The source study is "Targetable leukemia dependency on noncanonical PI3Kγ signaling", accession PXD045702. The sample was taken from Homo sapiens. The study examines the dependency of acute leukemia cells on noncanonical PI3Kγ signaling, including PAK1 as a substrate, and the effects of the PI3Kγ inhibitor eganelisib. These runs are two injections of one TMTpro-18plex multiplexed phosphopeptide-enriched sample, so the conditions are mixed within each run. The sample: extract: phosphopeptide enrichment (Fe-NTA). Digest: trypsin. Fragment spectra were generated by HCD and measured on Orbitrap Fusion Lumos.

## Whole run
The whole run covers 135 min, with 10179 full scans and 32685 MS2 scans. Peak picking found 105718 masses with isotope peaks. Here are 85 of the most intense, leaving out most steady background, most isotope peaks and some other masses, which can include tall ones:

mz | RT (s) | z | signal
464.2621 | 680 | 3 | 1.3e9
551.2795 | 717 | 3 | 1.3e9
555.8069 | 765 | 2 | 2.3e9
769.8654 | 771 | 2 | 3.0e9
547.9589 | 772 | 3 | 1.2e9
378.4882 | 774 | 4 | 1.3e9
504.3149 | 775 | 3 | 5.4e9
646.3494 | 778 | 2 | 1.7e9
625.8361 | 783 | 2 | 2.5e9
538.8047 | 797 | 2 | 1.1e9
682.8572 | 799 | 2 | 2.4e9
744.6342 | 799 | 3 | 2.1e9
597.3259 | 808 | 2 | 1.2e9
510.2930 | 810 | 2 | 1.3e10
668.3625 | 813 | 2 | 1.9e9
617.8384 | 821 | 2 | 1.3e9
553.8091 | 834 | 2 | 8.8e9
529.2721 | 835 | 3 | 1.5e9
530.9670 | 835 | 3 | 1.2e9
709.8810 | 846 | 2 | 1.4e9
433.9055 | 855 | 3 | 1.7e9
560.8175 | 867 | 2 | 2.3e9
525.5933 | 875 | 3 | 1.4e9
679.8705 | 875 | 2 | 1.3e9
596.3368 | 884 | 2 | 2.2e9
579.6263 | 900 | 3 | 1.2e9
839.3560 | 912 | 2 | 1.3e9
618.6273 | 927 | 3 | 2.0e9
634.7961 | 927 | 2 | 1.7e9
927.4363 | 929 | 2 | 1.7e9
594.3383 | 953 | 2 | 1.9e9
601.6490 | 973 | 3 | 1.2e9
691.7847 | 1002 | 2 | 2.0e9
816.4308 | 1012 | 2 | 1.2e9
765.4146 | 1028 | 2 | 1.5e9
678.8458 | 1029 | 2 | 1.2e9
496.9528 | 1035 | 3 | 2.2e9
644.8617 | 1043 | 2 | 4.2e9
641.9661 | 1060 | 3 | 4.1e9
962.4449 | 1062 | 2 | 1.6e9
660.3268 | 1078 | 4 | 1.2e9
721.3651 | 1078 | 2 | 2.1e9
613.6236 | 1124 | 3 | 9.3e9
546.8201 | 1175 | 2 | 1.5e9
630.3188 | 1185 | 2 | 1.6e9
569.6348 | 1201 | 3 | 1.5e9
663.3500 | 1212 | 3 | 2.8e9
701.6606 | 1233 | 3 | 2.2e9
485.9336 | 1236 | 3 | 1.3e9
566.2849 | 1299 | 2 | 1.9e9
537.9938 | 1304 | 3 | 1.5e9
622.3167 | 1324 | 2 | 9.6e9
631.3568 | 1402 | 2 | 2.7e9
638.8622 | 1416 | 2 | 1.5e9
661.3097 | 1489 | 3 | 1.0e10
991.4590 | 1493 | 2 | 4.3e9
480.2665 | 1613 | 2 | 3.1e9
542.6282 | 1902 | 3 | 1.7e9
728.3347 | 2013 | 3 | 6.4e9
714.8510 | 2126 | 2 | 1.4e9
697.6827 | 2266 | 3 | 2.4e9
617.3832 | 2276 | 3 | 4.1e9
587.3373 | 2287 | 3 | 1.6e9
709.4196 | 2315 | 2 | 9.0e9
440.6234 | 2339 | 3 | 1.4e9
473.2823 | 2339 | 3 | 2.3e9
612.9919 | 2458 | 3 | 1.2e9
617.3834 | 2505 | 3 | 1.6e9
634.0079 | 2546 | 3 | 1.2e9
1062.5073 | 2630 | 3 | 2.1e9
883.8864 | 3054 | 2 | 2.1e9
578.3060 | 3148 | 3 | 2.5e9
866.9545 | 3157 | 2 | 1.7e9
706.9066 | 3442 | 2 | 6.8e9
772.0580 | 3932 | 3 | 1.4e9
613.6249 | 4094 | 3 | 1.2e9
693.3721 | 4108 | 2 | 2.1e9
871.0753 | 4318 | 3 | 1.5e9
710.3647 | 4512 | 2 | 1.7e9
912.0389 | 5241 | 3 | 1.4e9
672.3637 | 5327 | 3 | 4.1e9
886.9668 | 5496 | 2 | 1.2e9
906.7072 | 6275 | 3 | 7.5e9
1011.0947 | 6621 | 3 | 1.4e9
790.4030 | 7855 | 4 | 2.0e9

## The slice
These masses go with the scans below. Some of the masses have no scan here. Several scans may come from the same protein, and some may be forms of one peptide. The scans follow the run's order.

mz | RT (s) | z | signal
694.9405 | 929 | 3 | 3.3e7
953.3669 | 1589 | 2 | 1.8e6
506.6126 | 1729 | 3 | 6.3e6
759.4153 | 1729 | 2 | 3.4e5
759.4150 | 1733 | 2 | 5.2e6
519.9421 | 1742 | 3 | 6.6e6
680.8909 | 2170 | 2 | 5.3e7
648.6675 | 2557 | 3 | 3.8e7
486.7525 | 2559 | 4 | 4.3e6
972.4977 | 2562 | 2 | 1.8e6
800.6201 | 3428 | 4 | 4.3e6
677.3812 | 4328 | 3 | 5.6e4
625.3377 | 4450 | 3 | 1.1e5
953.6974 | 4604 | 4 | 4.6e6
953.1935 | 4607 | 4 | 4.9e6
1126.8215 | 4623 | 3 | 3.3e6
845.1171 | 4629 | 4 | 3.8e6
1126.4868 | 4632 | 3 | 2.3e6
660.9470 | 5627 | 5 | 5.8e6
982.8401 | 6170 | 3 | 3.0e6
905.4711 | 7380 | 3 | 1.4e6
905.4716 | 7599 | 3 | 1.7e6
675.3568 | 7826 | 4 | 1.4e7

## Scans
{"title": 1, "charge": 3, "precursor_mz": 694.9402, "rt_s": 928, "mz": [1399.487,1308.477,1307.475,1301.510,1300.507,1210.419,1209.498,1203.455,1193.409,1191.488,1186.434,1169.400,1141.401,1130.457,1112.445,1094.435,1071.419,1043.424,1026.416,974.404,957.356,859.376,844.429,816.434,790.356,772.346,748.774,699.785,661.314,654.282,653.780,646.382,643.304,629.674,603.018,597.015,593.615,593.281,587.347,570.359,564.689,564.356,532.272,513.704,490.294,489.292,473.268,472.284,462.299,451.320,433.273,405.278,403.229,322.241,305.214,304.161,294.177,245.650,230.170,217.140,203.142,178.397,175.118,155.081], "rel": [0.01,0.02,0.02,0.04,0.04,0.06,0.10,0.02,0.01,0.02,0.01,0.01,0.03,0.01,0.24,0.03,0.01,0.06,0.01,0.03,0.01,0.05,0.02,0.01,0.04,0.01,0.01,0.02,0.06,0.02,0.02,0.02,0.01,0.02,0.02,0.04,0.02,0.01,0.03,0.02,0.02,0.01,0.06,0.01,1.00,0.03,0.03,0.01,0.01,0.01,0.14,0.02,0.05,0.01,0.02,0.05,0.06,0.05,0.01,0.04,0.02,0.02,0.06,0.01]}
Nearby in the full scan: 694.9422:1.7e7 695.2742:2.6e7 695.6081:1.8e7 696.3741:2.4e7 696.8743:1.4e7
Peptide matches:
- [TMTpro]-QGPPC[Carbamidomethyl]S[Phospho]DS[Phospho]EEEVER 0.99
Marked peaks: [(175.118, "y1"), (304.161, "y2"), (403.229, "y3"), (532.272, "y4"), (661.314, "y5"), (790.356, "y6"), (957.356, "y7"), (433.273, "b1"), (490.294, "b2"), (587.347, "b3"), (844.429, "b5"), (643.304, "y5-18"), (772.346, "y6-18"), (859.376, "y7-98"), (974.404, "y8-98"), (1141.401, "y9-98"), (472.284, "b2-18"), (473.268, "b2-17"), (405.278, "a1"), (462.299, "a2"), (816.434, "a5"), (155.081, "int GP"), (305.214, "tag ion")]

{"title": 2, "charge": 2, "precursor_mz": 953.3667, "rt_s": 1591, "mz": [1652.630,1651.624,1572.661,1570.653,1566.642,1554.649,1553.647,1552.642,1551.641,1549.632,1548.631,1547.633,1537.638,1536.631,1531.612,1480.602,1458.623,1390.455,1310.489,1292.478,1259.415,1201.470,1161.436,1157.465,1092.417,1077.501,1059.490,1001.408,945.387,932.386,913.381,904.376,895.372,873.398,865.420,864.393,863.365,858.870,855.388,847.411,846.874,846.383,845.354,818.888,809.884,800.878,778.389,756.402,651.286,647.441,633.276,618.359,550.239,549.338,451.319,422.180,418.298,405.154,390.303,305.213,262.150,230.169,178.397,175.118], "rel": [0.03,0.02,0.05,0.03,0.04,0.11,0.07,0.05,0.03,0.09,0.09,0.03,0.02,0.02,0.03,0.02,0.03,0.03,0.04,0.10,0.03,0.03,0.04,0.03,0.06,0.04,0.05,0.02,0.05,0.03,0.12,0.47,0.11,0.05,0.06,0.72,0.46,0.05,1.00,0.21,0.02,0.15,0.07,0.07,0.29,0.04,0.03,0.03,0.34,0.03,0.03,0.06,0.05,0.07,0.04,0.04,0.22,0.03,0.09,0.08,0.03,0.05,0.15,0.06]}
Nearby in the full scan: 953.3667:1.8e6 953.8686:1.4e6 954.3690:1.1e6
Peptide matches:
- [TMTpro]-IMS[Phospho]C[Carbamidomethyl]S[Phospho]PDTQC[Carbamidomethyl]SR 0.99
Marked peaks: [(175.118, "y1"), (262.150, "y2"), (422.180, "y3"), (550.239, "y4"), (651.286, "y5"), (863.365, "y7"), (418.298, "b1"), (549.338, "b2"), (405.154, "y3-17"), (633.276, "y5-18"), (845.354, "y7-18"), (932.386, "y8-98"), (1092.417, "y9-98"), (1259.415, "y10-98"), (1390.455, "y11-98"), (618.359, "b3-98"), (778.389, "b4-98"), (945.387, "b5-98"), (1157.465, "b7-98"), (390.303, "a1"), (904.376, "parent-98^2"), (305.213, "tag ion")]

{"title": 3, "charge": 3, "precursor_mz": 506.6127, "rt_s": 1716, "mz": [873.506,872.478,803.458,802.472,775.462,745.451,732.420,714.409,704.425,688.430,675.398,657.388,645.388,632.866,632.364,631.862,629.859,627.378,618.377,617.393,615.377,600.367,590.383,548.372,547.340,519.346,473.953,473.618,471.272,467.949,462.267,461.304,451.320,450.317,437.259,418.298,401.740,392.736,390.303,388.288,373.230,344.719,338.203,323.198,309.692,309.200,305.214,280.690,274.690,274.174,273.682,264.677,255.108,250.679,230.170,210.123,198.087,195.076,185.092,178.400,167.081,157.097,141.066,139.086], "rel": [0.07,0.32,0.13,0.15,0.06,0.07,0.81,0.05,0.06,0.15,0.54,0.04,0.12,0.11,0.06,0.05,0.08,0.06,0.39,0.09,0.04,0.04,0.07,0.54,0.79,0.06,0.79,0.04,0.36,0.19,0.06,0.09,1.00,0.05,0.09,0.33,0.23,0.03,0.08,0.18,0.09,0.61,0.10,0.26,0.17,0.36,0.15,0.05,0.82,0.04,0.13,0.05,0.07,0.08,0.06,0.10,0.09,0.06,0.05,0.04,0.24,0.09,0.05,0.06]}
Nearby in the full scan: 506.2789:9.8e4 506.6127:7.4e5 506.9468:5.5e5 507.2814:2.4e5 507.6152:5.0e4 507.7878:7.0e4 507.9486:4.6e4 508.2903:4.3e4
Peptide matches:
- [TMTpro]-LEAGGAS[Phospho]PK[TMTpro] 0.99
Marked peaks: [(451.320, "y1"), (548.372, "y2"), (274.690, "y2^2"), (418.298, "b1"), (547.340, "b2"), (618.377, "b3"), (675.398, "b4"), (732.420, "b5"), (803.458, "b6"), (617.393, "y3-98"), (309.200, "y3-98^2"), (688.430, "y4-98"), (344.719, "y4-98^2"), (745.451, "y5-98"), (373.230, "y5-98^2"), (802.472, "y6-98"), (401.740, "y6-98^2"), (873.506, "y7-98"), (437.259, "y7-98^2"), (600.367, "b3-18"), (657.388, "b4-18"), (714.409, "b5-18"), (872.478, "b7-98"), (390.303, "a1"), (519.346, "a2"), (590.383, "a3"), (704.425, "a5"), (775.462, "a6"), (473.953, "parent-98^3"), (305.214, "tag ion")]

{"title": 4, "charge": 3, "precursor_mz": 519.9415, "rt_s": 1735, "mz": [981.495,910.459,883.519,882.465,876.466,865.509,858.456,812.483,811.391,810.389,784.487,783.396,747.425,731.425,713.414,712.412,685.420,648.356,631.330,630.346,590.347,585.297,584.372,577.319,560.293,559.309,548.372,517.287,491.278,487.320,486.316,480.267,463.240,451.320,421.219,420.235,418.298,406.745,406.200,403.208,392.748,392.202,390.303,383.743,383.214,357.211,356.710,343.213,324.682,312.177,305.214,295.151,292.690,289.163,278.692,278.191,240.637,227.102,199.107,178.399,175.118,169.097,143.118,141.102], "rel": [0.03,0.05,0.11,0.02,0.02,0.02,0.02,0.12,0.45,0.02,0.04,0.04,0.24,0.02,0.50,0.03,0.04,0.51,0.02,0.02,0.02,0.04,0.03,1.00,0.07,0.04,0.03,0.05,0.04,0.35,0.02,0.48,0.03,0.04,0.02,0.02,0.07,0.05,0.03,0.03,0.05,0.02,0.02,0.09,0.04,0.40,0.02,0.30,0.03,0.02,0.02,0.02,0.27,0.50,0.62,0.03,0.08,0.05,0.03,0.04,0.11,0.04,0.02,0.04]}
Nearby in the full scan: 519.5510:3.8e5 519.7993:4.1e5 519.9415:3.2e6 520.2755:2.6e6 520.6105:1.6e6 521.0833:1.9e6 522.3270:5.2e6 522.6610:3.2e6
Peptide matches:
- [TMTpro]-LS[Phospho]PEVAPPAHR 0.99
Marked peaks: [(175.118, "y1"), (312.177, "y2"), (383.214, "y3"), (480.267, "y4"), (240.637, "y4^2"), (577.319, "y5"), (289.163, "y5^2"), (648.356, "y6"), (324.682, "y6^2"), (747.425, "y7"), (876.466, "y8"), (418.298, "b1"), (585.297, "b2"), (811.391, "b4"), (910.459, "b5"), (981.495, "b6"), (295.151, "y2-17"), (463.240, "y4-17"), (560.293, "y5-17"), (631.330, "y6-17"), (858.456, "y8-18"), (487.320, "b2-98"), (584.372, "b3-98"), (713.414, "b4-98"), (812.483, "b5-98"), (883.519, "b6-98"), (390.303, "a1"), (783.396, "a4"), (882.465, "a5"), (141.102, "int AP-28"), (169.097, "int AP"), (199.107, "int PE-28"), (227.102, "int PE"), (403.208, "int PPAH"), (305.214, "tag ion")]

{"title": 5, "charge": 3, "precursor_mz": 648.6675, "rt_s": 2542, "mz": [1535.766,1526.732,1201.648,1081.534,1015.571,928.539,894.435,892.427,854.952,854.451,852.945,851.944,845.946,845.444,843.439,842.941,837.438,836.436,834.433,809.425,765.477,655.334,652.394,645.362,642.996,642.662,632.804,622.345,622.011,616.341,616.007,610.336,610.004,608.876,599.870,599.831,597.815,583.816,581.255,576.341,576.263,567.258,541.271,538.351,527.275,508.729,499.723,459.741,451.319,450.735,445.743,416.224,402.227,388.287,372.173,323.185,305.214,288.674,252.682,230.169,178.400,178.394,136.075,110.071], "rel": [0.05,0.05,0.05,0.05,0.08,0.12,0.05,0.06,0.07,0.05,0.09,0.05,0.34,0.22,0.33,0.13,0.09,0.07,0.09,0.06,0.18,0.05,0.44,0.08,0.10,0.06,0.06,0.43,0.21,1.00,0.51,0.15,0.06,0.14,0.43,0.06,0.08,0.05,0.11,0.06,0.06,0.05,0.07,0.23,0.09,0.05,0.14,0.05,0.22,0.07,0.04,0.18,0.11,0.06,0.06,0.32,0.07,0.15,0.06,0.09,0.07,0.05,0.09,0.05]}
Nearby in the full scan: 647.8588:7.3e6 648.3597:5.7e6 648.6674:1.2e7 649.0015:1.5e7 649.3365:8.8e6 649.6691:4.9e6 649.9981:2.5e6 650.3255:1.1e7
Peptide matches:
- [TMTpro]-RDS[Phospho]WSYINSK[TMTpro] 0.99
Marked peaks: [(451.319, "y1"), (538.351, "y2"), (652.394, "y3"), (765.477, "y4"), (928.539, "y5"), (1015.571, "y6"), (1201.648, "y7"), (576.341, "b2"), (288.674, "b2^2"), (372.173, "b3^2"), (508.729, "b5^2"), (645.362, "b3-98"), (323.185, "b3-98^2"), (416.224, "b4-98^2"), (459.741, "b5-98^2"), (499.723, "b5-18^2"), (1081.534, "b6-98"), (541.271, "b6-98^2"), (581.255, "b6-18^2"), (597.815, "b7-98^2"), (616.007, "parent-98^3"), (642.662, "parent-18^3"), (642.996, "parent-17^3"), (136.075, "immonium Y"), (305.214, "tag ion"), (616.341, "parent-98^3+i")]

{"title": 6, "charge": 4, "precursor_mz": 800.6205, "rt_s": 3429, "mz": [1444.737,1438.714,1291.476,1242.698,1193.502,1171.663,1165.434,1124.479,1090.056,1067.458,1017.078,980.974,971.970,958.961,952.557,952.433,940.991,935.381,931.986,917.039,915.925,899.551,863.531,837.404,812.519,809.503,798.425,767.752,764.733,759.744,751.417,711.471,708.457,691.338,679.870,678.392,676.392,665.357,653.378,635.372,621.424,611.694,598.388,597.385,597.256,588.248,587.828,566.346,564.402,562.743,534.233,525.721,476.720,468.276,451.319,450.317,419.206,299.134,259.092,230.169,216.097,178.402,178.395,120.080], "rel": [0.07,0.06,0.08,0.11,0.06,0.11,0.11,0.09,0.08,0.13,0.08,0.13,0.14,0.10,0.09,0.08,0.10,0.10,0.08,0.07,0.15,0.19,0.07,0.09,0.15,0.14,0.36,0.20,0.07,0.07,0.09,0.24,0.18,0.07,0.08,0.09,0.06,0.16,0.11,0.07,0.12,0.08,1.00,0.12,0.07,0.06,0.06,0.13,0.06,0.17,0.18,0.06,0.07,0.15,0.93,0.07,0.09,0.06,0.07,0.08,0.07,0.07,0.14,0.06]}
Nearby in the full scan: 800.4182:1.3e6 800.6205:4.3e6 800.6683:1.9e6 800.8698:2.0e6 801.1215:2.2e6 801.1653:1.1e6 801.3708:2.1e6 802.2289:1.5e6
Peptide matches:
- [TMTpro]-YS[Phospho]QGDDDGSSSSGGSSVAGSQSTLFK[TMTpro] 0.99
Marked peaks: [(451.319, "y1"), (598.388, "y2"), (711.471, "y3"), (812.519, "y4"), (899.551, "y5"), (1171.663, "y8"), (1242.698, "y9"), (468.276, "b1"), (935.381, "b5"), (1165.434, "b7"), (665.357, "b3-98"), (837.404, "b5-98"), (952.433, "b6-98"), (1067.458, "b7-98"), (1124.479, "b8-98"), (1291.476, "b9-18"), (216.097, "int SQ"), (120.080, "immonium F")]

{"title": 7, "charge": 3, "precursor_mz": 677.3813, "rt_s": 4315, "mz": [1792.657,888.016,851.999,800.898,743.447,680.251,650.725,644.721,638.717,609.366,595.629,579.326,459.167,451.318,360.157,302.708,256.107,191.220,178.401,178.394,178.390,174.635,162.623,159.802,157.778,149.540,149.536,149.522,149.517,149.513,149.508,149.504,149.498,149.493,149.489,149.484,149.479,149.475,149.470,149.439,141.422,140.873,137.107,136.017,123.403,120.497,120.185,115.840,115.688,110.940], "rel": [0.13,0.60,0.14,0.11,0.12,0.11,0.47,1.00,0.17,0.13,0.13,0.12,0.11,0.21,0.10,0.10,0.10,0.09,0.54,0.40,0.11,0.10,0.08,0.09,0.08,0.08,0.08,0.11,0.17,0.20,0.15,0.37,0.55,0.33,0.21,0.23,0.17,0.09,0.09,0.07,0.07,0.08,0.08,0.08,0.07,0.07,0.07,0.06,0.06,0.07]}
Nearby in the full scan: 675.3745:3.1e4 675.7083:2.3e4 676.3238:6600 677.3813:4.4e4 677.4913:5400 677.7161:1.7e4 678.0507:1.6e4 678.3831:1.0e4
Peptide matches: no reliable match

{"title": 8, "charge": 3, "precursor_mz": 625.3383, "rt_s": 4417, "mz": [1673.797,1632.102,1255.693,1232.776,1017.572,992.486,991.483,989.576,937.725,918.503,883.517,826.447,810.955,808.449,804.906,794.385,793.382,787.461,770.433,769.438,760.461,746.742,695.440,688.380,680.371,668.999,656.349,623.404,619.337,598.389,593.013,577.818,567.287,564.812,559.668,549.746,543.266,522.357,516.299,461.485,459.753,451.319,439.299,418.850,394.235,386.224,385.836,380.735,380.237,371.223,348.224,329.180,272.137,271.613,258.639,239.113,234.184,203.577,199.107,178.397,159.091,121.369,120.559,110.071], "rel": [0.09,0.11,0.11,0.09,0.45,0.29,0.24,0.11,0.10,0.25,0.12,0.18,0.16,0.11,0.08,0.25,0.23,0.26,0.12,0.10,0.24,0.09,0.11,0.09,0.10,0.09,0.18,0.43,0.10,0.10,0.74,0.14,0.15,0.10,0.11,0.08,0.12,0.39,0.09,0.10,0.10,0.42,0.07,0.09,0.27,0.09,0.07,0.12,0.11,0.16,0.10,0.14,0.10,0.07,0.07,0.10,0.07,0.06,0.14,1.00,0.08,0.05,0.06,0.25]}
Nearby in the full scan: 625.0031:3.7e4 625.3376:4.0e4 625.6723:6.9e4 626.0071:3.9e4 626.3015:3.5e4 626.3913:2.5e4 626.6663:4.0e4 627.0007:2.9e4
Peptide matches: unidentified

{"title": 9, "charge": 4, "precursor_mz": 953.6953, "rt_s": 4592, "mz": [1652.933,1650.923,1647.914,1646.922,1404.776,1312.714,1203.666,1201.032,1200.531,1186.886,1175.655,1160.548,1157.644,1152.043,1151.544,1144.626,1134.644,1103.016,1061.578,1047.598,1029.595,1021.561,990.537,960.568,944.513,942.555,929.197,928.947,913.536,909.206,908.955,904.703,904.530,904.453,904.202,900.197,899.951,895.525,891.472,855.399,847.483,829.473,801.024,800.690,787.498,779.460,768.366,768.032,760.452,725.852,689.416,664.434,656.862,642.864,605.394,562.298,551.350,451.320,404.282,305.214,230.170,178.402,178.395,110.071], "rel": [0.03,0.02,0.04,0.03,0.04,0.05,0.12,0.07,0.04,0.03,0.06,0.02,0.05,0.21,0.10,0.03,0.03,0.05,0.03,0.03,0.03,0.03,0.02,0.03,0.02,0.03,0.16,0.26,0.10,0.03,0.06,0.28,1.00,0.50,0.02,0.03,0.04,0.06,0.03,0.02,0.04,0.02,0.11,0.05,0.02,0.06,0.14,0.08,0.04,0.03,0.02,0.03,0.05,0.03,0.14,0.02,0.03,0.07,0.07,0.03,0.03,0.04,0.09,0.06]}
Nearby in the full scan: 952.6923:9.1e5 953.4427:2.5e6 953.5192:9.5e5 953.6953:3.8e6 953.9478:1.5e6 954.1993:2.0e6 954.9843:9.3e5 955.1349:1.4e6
Peptide matches:
- [TMTpro]-ALEAASLSQHPPSLC[Carbamidomethyl]IS[Phospho]DS[Phospho]EEEEEERK[TMTpro] with an M+2 precursor 0.45
- [TMTpro]-ALEAASLSQHPPS[Phospho]LC[Carbamidomethyl]ISDS[Phospho]EEEEEERK[TMTpro] with an M+2 precursor 0.40
- another sequence or form 0.15
Localization is not certain.
Marked peaks for the first candidate: [(451.320, "y1"), (562.298, "y6^2"), (689.416, "b4"), (760.452, "b5"), (847.483, "b6"), (960.568, "b7"), (1047.598, "b8"), (1175.655, "b9"), (1312.714, "b10"), (656.862, "b10^2"), (990.537, "b16^2"), (725.852, "y9-98^2"), (1200.531, "y17-98^2"), (829.473, "b6-18"), (942.555, "b7-18"), (1029.595, "b8-18"), (1157.644, "b9-18"), (110.071, "immonium H"), (305.214, "tag ion"), (1201.032, "y17-98^2+i")]

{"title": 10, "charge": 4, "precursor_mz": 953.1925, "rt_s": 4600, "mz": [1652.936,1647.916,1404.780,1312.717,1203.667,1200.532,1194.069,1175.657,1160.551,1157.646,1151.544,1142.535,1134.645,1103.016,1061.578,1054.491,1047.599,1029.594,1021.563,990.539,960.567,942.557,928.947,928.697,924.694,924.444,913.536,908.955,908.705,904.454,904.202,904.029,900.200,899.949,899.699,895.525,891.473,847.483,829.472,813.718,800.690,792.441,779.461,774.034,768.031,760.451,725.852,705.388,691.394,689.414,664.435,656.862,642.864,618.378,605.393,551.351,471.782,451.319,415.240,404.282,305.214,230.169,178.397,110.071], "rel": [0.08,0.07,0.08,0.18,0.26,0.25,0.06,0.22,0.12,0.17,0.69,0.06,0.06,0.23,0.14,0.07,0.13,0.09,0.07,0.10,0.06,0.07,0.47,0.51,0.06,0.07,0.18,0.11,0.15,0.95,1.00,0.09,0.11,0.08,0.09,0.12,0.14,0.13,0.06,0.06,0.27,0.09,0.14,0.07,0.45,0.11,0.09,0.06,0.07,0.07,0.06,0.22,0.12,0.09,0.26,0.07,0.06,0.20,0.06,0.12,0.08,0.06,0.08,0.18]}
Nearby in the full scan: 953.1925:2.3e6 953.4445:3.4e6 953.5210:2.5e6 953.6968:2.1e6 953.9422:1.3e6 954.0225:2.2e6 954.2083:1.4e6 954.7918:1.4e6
Peptide matches:
- [TMTpro]-ALEAASLSQHPPSLC[Carbamidomethyl]IS[Phospho]DS[Phospho]EEEEEERK[TMTpro] 0.50
- [TMTpro]-ALEAASLSQHPPS[Phospho]LC[Carbamidomethyl]ISDS[Phospho]EEEEEERK[TMTpro] 0.35
- another sequence or form 0.15
Localization is not certain.
Marked peaks for the first candidate: [(451.319, "y1"), (618.378, "b3"), (689.414, "b4"), (760.451, "b5"), (847.483, "b6"), (960.567, "b7"), (1047.599, "b8"), (1175.657, "b9"), (1312.717, "b10"), (656.862, "b10^2"), (705.388, "b11^2"), (990.539, "b16^2"), (725.852, "y9-98^2"), (1200.532, "y17-98^2"), (829.472, "b6-18"), (942.557, "b7-18"), (1029.594, "b8-18"), (1157.646, "b9-18"), (928.697, "parent-98^4"), (110.071, "immonium H"), (305.214, "tag ion"), (928.947, "parent-98^4+i")]

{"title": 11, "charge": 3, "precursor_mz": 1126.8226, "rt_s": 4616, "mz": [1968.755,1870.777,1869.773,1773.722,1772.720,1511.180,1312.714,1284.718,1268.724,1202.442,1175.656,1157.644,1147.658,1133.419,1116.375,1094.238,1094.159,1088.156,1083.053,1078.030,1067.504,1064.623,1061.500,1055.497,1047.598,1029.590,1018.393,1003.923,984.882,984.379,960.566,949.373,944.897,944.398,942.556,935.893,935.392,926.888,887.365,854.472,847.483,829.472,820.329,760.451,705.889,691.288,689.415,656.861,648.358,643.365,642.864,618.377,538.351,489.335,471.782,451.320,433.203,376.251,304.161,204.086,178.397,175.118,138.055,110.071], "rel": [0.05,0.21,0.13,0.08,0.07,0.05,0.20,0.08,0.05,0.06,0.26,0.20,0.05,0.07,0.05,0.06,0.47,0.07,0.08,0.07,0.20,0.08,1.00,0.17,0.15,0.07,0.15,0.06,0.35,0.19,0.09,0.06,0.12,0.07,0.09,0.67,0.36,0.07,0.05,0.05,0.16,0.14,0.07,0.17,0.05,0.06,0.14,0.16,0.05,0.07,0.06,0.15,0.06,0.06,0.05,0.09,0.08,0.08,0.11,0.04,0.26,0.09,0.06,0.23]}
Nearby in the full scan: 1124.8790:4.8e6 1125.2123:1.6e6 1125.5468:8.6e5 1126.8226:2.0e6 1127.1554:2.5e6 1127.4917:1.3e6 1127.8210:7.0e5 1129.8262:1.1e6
Peptide matches:
- [TMTpro]-ALEAASLSQHPPSLC[Carbamidomethyl]IS[Phospho]DS[Phospho]EEEEEER with an M+1 precursor 0.75
- [TMTpro]-ALEAASLSQHPPS[Phospho]LC[Carbamidomethyl]ISDS[Phospho]EEEEEER with an M+1 precursor 0.25
Localization is not certain.
Marked peaks for the first candidate: [(175.118, "y1"), (304.161, "y2"), (433.203, "y3"), (691.288, "y5"), (820.329, "y6"), (949.373, "y7"), (1116.375, "y8"), (376.251, "b1"), (489.335, "b2"), (618.377, "b3"), (689.415, "b4"), (760.451, "b5"), (847.483, "b6"), (960.566, "b7"), (1047.598, "b8"), (1175.656, "b9"), (1312.714, "b10"), (656.861, "b10^2"), (1018.393, "y8-98"), (1133.419, "y9-98"), (984.379, "y16-98^2"), (829.472, "b6-18"), (942.556, "b7-18"), (1029.590, "b8-18"), (1157.644, "b9-18"), (1147.658, "a9"), (1284.718, "a10"), (110.071, "immonium H"), (984.882, "y16-98^2+i")]

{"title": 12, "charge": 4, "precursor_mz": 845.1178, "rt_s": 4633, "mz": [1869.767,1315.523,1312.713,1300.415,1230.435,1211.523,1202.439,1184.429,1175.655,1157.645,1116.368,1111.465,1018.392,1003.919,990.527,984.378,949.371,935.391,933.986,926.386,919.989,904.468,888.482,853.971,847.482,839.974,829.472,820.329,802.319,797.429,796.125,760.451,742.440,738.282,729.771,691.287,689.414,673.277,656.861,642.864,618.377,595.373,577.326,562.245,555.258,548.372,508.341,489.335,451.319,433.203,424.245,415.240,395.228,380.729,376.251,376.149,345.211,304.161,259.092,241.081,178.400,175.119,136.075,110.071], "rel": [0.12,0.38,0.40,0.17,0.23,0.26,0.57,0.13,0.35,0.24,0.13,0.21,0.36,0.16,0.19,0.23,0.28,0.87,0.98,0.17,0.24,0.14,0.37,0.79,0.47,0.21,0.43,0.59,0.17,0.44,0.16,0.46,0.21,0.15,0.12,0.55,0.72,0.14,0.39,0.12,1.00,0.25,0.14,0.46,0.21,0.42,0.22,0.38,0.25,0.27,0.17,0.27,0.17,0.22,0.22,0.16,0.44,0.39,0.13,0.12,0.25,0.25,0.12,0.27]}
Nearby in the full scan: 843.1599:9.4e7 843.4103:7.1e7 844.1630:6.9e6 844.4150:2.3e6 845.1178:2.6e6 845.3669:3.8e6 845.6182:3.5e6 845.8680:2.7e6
Peptide matches:
- [TMTpro]-ALEAASLSQHPPSLC[Carbamidomethyl]IS[Phospho]DS[Phospho]EEEEEER 0.99
Marked peaks: [(175.119, "y1"), (304.161, "y2"), (433.203, "y3"), (562.245, "y4"), (691.287, "y5"), (820.329, "y6"), (949.371, "y7"), (1116.368, "y8"), (376.251, "b1"), (489.335, "b2"), (618.377, "b3"), (689.414, "b4"), (760.451, "b5"), (847.482, "b6"), (1175.655, "b9"), (1312.713, "b10"), (656.861, "b10^2"), (797.429, "b13^2"), (853.971, "b14^2"), (933.986, "b15^2"), (990.527, "b16^2"), (673.277, "y5-18"), (802.319, "y6-18"), (1018.392, "y8-98"), (1300.415, "y10-98"), (984.378, "y16-98^2"), (742.440, "b5-18"), (829.472, "b6-18"), (1157.645, "b9-18"), (241.081, "int EE-18"), (259.092, "int EE"), (395.228, "int PPSL"), (555.258, "int PPSLC[Carbamidomethyl]"), (110.071, "immonium H")]

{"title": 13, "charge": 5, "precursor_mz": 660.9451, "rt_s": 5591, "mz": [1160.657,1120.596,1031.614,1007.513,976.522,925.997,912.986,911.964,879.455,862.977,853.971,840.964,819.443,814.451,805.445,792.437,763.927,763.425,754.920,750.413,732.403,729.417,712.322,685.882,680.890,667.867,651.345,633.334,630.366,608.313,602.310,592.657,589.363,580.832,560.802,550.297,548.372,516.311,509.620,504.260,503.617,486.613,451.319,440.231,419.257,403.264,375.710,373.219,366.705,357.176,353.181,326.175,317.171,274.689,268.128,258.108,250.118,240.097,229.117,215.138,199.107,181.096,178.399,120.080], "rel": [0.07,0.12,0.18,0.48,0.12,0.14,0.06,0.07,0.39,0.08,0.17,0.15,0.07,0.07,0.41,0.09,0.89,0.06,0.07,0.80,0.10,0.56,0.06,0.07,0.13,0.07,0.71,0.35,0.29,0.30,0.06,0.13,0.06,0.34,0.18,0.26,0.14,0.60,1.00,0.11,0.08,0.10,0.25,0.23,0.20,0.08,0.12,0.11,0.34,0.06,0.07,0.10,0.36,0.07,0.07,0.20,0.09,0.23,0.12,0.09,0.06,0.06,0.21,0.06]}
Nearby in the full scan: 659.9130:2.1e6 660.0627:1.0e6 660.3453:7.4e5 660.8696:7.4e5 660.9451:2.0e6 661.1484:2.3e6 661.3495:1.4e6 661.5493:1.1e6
Peptide matches:
- [TMTpro]-NMTVEQLLTGSPTS[Phospho]PTVEPEK[TMTpro]PTR 0.98
Marked peaks: [(373.219, "y3"), (403.264, "y4^2"), (1031.614, "y6"), (516.311, "y6^2"), (1160.657, "y7"), (580.832, "y7^2"), (630.366, "y8^2"), (680.890, "y9^2"), (729.417, "y10^2"), (486.613, "y10^3"), (911.964, "y13^2"), (608.313, "y13^3"), (419.257, "b1"), (550.297, "b2"), (651.345, "b3"), (750.413, "b4"), (879.455, "b5"), (1007.513, "b6"), (1120.596, "b7"), (763.927, "y11-98^2"), (814.451, "y12-98^2"), (862.977, "y13-98^2"), (633.334, "b3-18"), (732.403, "b4-18"), (181.096, "int PT-18"), (199.107, "int PT"), (215.138, "int LT"), (229.117, "int VE"), (240.097, "int EQ-18"), (258.108, "int EQ"), (357.176, "int VEQ")]

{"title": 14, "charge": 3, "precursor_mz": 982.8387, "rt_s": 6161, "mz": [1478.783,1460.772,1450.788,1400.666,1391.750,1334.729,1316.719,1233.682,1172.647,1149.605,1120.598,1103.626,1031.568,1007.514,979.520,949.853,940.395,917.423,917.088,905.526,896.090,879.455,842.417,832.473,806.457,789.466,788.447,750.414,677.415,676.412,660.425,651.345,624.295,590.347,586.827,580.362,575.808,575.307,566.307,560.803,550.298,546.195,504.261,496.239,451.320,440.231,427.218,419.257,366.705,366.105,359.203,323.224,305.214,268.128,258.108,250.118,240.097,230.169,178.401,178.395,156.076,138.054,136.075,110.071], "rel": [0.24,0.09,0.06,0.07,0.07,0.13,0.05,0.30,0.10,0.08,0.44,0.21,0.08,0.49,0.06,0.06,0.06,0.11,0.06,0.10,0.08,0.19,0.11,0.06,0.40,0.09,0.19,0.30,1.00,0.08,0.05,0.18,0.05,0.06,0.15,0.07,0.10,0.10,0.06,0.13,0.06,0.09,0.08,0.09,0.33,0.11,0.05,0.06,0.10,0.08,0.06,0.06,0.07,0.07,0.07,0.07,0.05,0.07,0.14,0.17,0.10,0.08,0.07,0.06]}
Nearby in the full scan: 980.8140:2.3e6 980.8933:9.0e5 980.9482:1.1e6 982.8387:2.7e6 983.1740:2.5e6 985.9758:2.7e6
Relative to scan 13, the neutral mass is about 354.19 Da lighter. Recurring here: that scan's b1, b2, b3, b4, b5, b6 and b7. Shifted by that mass: scan 13's y6 to 677.415 (y3 here), y7 to 806.457 (y4 here).
Peptide matches:
- [TMTpro]-NMTVEQLLTGSPTS[Phospho]PTVEPEK[TMTpro] 0.98
Marked peaks: [(451.320, "y1"), (580.362, "y2"), (677.415, "y3"), (806.457, "y4"), (905.526, "y5"), (1103.626, "y7"), (419.257, "b1"), (550.298, "b2"), (651.345, "b3"), (750.414, "b4"), (879.455, "b5"), (1007.514, "b6"), (1120.598, "b7"), (1233.682, "b8"), (1334.729, "b9"), (1391.750, "b10"), (1478.783, "b11"), (788.447, "y4-18"), (1172.647, "y8-98"), (586.827, "y8-98^2"), (1316.719, "b9-18"), (1460.772, "b11-18"), (979.520, "a6"), (1450.788, "a11"), (240.097, "int EQ-18"), (258.108, "int EQ"), (366.105, "int PTS[Phospho]"), (427.218, "int PTVE"), (305.214, "tag ion")]

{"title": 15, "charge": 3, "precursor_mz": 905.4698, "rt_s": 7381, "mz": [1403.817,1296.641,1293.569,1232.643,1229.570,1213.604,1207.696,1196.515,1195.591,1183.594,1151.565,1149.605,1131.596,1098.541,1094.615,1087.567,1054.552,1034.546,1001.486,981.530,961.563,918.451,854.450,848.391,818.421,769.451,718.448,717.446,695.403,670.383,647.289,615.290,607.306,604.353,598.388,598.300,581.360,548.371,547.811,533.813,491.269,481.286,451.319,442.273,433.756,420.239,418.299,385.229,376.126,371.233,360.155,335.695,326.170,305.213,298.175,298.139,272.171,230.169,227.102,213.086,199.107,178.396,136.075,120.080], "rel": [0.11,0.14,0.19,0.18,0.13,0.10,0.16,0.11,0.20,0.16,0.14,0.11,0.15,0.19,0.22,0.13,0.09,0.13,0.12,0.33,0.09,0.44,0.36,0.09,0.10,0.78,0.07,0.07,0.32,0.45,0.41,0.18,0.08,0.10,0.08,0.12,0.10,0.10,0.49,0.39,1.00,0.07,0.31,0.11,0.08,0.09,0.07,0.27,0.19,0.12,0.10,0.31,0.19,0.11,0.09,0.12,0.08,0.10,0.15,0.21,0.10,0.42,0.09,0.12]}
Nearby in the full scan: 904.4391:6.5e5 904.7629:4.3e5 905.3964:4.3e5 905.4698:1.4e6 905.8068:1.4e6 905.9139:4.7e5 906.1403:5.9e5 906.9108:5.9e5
Peptide matches:
- [TMTpro]-HLDVPDIIITPPT[Phospho]PTGMM[Oxidation]LPR 0.55
- [TMTpro]-HLDVPDIIITPPT[Phospho]PTGM[Oxidation]MLPR 0.45
Localization is not certain.
Marked peaks for the first candidate: [(272.171, "y2"), (918.451, "y8"), (1196.515, "y10"), (1293.569, "y11"), (647.289, "y11^2"), (442.273, "b1"), (670.383, "b3"), (335.695, "b3^2"), (769.451, "b4"), (385.229, "b4^2"), (433.756, "b5^2"), (981.530, "b6"), (491.269, "b6^2"), (1094.615, "b7"), (547.811, "b7^2"), (1207.696, "b8"), (604.353, "b8^2"), (854.450, "y8-64"), (1001.486, "y9-98"), (1098.541, "y10-98"), (1195.591, "y11-98"), (1229.570, "y11-64"), (598.300, "y11-98^2"), (615.290, "y11-64^2"), (1296.641, "y12-98"), (1403.817, "b10-18"), (199.107, "int TP"), (213.086, "int PD"), (326.170, "int PDI"), (376.126, "int PPT[Phospho]"), (305.213, "tag ion")]

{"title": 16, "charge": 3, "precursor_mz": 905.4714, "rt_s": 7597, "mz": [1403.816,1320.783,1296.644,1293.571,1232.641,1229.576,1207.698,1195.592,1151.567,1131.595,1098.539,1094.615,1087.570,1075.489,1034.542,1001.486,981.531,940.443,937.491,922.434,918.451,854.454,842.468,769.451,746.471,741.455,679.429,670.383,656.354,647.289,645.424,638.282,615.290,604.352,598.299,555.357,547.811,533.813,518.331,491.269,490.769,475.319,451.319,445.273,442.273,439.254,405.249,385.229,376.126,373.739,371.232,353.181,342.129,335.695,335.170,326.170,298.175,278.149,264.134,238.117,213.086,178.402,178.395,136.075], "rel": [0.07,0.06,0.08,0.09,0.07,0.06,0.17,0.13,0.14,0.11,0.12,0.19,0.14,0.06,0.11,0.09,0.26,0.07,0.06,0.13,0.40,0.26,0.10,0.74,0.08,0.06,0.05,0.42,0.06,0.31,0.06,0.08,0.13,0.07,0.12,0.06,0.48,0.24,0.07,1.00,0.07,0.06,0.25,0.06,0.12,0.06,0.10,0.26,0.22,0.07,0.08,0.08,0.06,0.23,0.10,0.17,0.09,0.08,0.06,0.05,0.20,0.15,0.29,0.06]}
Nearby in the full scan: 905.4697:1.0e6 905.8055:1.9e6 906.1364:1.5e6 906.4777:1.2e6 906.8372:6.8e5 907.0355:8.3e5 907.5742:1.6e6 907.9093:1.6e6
Peptide matches:
- [TMTpro]-HLDVPDIIITPPT[Phospho]PTGMM[Oxidation]LPR 0.55
- [TMTpro]-HLDVPDIIITPPT[Phospho]PTGM[Oxidation]MLPR 0.40
Localization is not certain.
Marked peaks for the first candidate: [(918.451, "y8"), (1293.571, "y11"), (647.289, "y11^2"), (442.273, "b1"), (555.357, "b2"), (670.383, "b3"), (335.695, "b3^2"), (769.451, "b4"), (385.229, "b4^2"), (981.531, "b6"), (491.269, "b6^2"), (1094.615, "b7"), (547.811, "b7^2"), (1207.698, "b8"), (604.352, "b8^2"), (1320.783, "b9"), (656.354, "y6-64"), (854.454, "y8-64"), (1001.486, "y9-98"), (1098.539, "y10-98"), (1195.592, "y11-98"), (1229.576, "y11-64"), (598.299, "y11-98^2"), (615.290, "y11-64^2"), (638.282, "y11-18^2"), (1296.644, "y12-98"), (1403.816, "b10-18"), (741.455, "a4"), (213.086, "int PD"), (326.170, "int PDI"), (376.126, "int PPT[Phospho]"), (439.254, "int PDII")]

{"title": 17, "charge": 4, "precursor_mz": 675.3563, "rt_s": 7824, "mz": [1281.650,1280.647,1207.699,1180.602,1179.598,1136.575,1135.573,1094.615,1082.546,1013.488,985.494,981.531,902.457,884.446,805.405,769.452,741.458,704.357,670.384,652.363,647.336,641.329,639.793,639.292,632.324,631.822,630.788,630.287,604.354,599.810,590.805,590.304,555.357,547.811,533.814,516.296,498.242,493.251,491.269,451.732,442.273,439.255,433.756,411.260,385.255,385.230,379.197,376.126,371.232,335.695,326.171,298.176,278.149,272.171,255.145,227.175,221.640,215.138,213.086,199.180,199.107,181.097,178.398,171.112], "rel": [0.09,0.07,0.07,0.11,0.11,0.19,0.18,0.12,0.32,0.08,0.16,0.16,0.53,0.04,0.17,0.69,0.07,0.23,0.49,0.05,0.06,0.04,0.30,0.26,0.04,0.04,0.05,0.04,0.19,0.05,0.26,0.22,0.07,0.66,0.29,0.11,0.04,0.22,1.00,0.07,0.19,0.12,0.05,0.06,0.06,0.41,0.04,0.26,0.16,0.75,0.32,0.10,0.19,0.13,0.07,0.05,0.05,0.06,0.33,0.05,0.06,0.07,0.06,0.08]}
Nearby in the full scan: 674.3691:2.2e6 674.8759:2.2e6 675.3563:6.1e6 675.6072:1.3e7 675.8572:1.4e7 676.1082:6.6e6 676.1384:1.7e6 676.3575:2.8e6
Peptide matches:
- [TMTpro]-HLDVPDIIITPPT[Phospho]PTGMMLPR 0.99
Marked peaks: [(272.171, "y2"), (385.255, "y3"), (516.296, "y4"), (647.336, "y5"), (704.357, "y6"), (805.405, "y7"), (902.457, "y8"), (451.732, "y8^2"), (639.292, "y11^2"), (442.273, "b1"), (221.640, "b1^2"), (555.357, "b2"), (670.384, "b3"), (335.695, "b3^2"), (769.452, "b4"), (385.230, "b4^2"), (433.756, "b5^2"), (981.531, "b6"), (491.269, "b6^2"), (1094.615, "b7"), (547.811, "b7^2"), (1207.699, "b8"), (604.354, "b8^2"), (255.145, "y2-17"), (884.446, "y8-18"), (985.494, "y9-98"), (493.251, "y9-98^2"), (1082.546, "y10-98"), (1179.598, "y11-98"), (590.304, "y11-98^2"), (630.287, "y11-18^2"), (1280.647, "y12-98"), (741.458, "a4"), (171.112, "int TP-28"), (181.097, "int TP-18"), (199.107, "int TP"), (199.180, "int II-28"), (213.086, "int PD"), (215.138, "int IT"), (227.175, "int II"), (326.171, "int PDI"), (376.126, "int PPT[Phospho]"), (439.255, "int PDII"), (590.805, "y11-98^2+i"), (630.788, "y11-18^2+i"), (639.793, "y11^2+i"), (1180.602, "y11-98+i"), (1281.650, "y12-98+i")]

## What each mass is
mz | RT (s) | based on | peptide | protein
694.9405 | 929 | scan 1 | [TMTpro]-QGPPC[Carbamidomethyl]S[Phospho]DS[Phospho]EEEVER | RRP8
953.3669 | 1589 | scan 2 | [TMTpro]-IMS[Phospho]C[Carbamidomethyl]S[Phospho]PDTQC[Carbamidomethyl]SR | UBE2O
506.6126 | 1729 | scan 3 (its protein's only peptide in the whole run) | [TMTpro]-LEAGGAS[Phospho]PK[TMTpro] | C6orf47 (rests on one peptide)
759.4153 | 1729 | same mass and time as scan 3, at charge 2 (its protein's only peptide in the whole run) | [TMTpro]-LEAGGAS[Phospho]PK[TMTpro] | C6orf47 (rests on one peptide)
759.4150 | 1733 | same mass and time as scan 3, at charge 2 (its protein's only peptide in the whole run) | [TMTpro]-LEAGGAS[Phospho]PK[TMTpro] | C6orf47 (rests on one peptide)
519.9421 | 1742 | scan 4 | [TMTpro]-LS[Phospho]PEVAPPAHR | SNIP1
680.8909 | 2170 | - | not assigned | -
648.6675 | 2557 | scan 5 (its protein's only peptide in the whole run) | [TMTpro]-RDS[Phospho]WSYINSK[TMTpro] | ITGA4 (rests on one peptide)
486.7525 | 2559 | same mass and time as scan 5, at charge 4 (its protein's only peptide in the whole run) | [TMTpro]-RDS[Phospho]WSYINSK[TMTpro] | ITGA4 (rests on one peptide)
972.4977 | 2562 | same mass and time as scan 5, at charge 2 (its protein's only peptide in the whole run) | [TMTpro]-RDS[Phospho]WSYINSK[TMTpro] | ITGA4 (rests on one peptide)
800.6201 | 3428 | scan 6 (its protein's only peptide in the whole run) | [TMTpro]-YS[Phospho]QGDDDGSSSSGGSSVAGSQSTLFK[TMTpro] | SUN2 (rests on one peptide)
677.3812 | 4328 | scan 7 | not assigned | -
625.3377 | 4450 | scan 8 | not assigned | -
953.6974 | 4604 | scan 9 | [TMTpro]-ALEAASLSQHPPSLC[Carbamidomethyl]IS[Phospho]DS[Phospho]EEEEEERK[TMTpro] with an M+2 precursor (site uncertain) | RRP8
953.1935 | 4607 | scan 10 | [TMTpro]-ALEAASLSQHPPSLC[Carbamidomethyl]IS[Phospho]DS[Phospho]EEEEEERK[TMTpro] (site uncertain) | RRP8
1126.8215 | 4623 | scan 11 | [TMTpro]-ALEAASLSQHPPSLC[Carbamidomethyl]IS[Phospho]DS[Phospho]EEEEEER with an M+1 precursor (site uncertain) | RRP8
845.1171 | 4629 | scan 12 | [TMTpro]-ALEAASLSQHPPSLC[Carbamidomethyl]IS[Phospho]DS[Phospho]EEEEEER | RRP8
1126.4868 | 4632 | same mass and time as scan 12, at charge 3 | [TMTpro]-ALEAASLSQHPPSLC[Carbamidomethyl]IS[Phospho]DS[Phospho]EEEEEER | RRP8
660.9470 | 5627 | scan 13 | [TMTpro]-NMTVEQLLTGSPTS[Phospho]PTVEPEK[TMTpro]PTR | UBE2O
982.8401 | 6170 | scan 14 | [TMTpro]-NMTVEQLLTGSPTS[Phospho]PTVEPEK[TMTpro] | UBE2O
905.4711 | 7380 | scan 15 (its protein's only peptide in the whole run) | [TMTpro]-HLDVPDIIITPPT[Phospho]PTGMM[Oxidation]LPR (site uncertain) | C16orf74 (rests on one peptide)
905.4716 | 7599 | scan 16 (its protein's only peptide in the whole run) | [TMTpro]-HLDVPDIIITPPT[Phospho]PTGMM[Oxidation]LPR (site uncertain) | C16orf74 (rests on one peptide)
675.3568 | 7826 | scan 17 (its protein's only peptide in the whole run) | [TMTpro]-HLDVPDIIITPPT[Phospho]PTGMMLPR | C16orf74 (rests on one peptide)

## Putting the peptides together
- Scans 1, 9, 10, 11 and 12: 3 peptides of Ribosomal RNA-processing protein 8 (RRP8, O43159). These scans cover residues 46-72 and 99-112 of its 456 residues.
- Scans 2, 13 and 14: 3 peptides of (E3-independent) E2 ubiquitin-conjugating enzyme (UBE2O, Q9C0C9). These scans cover residues 397-408 and 826-849 of its 1292 residues.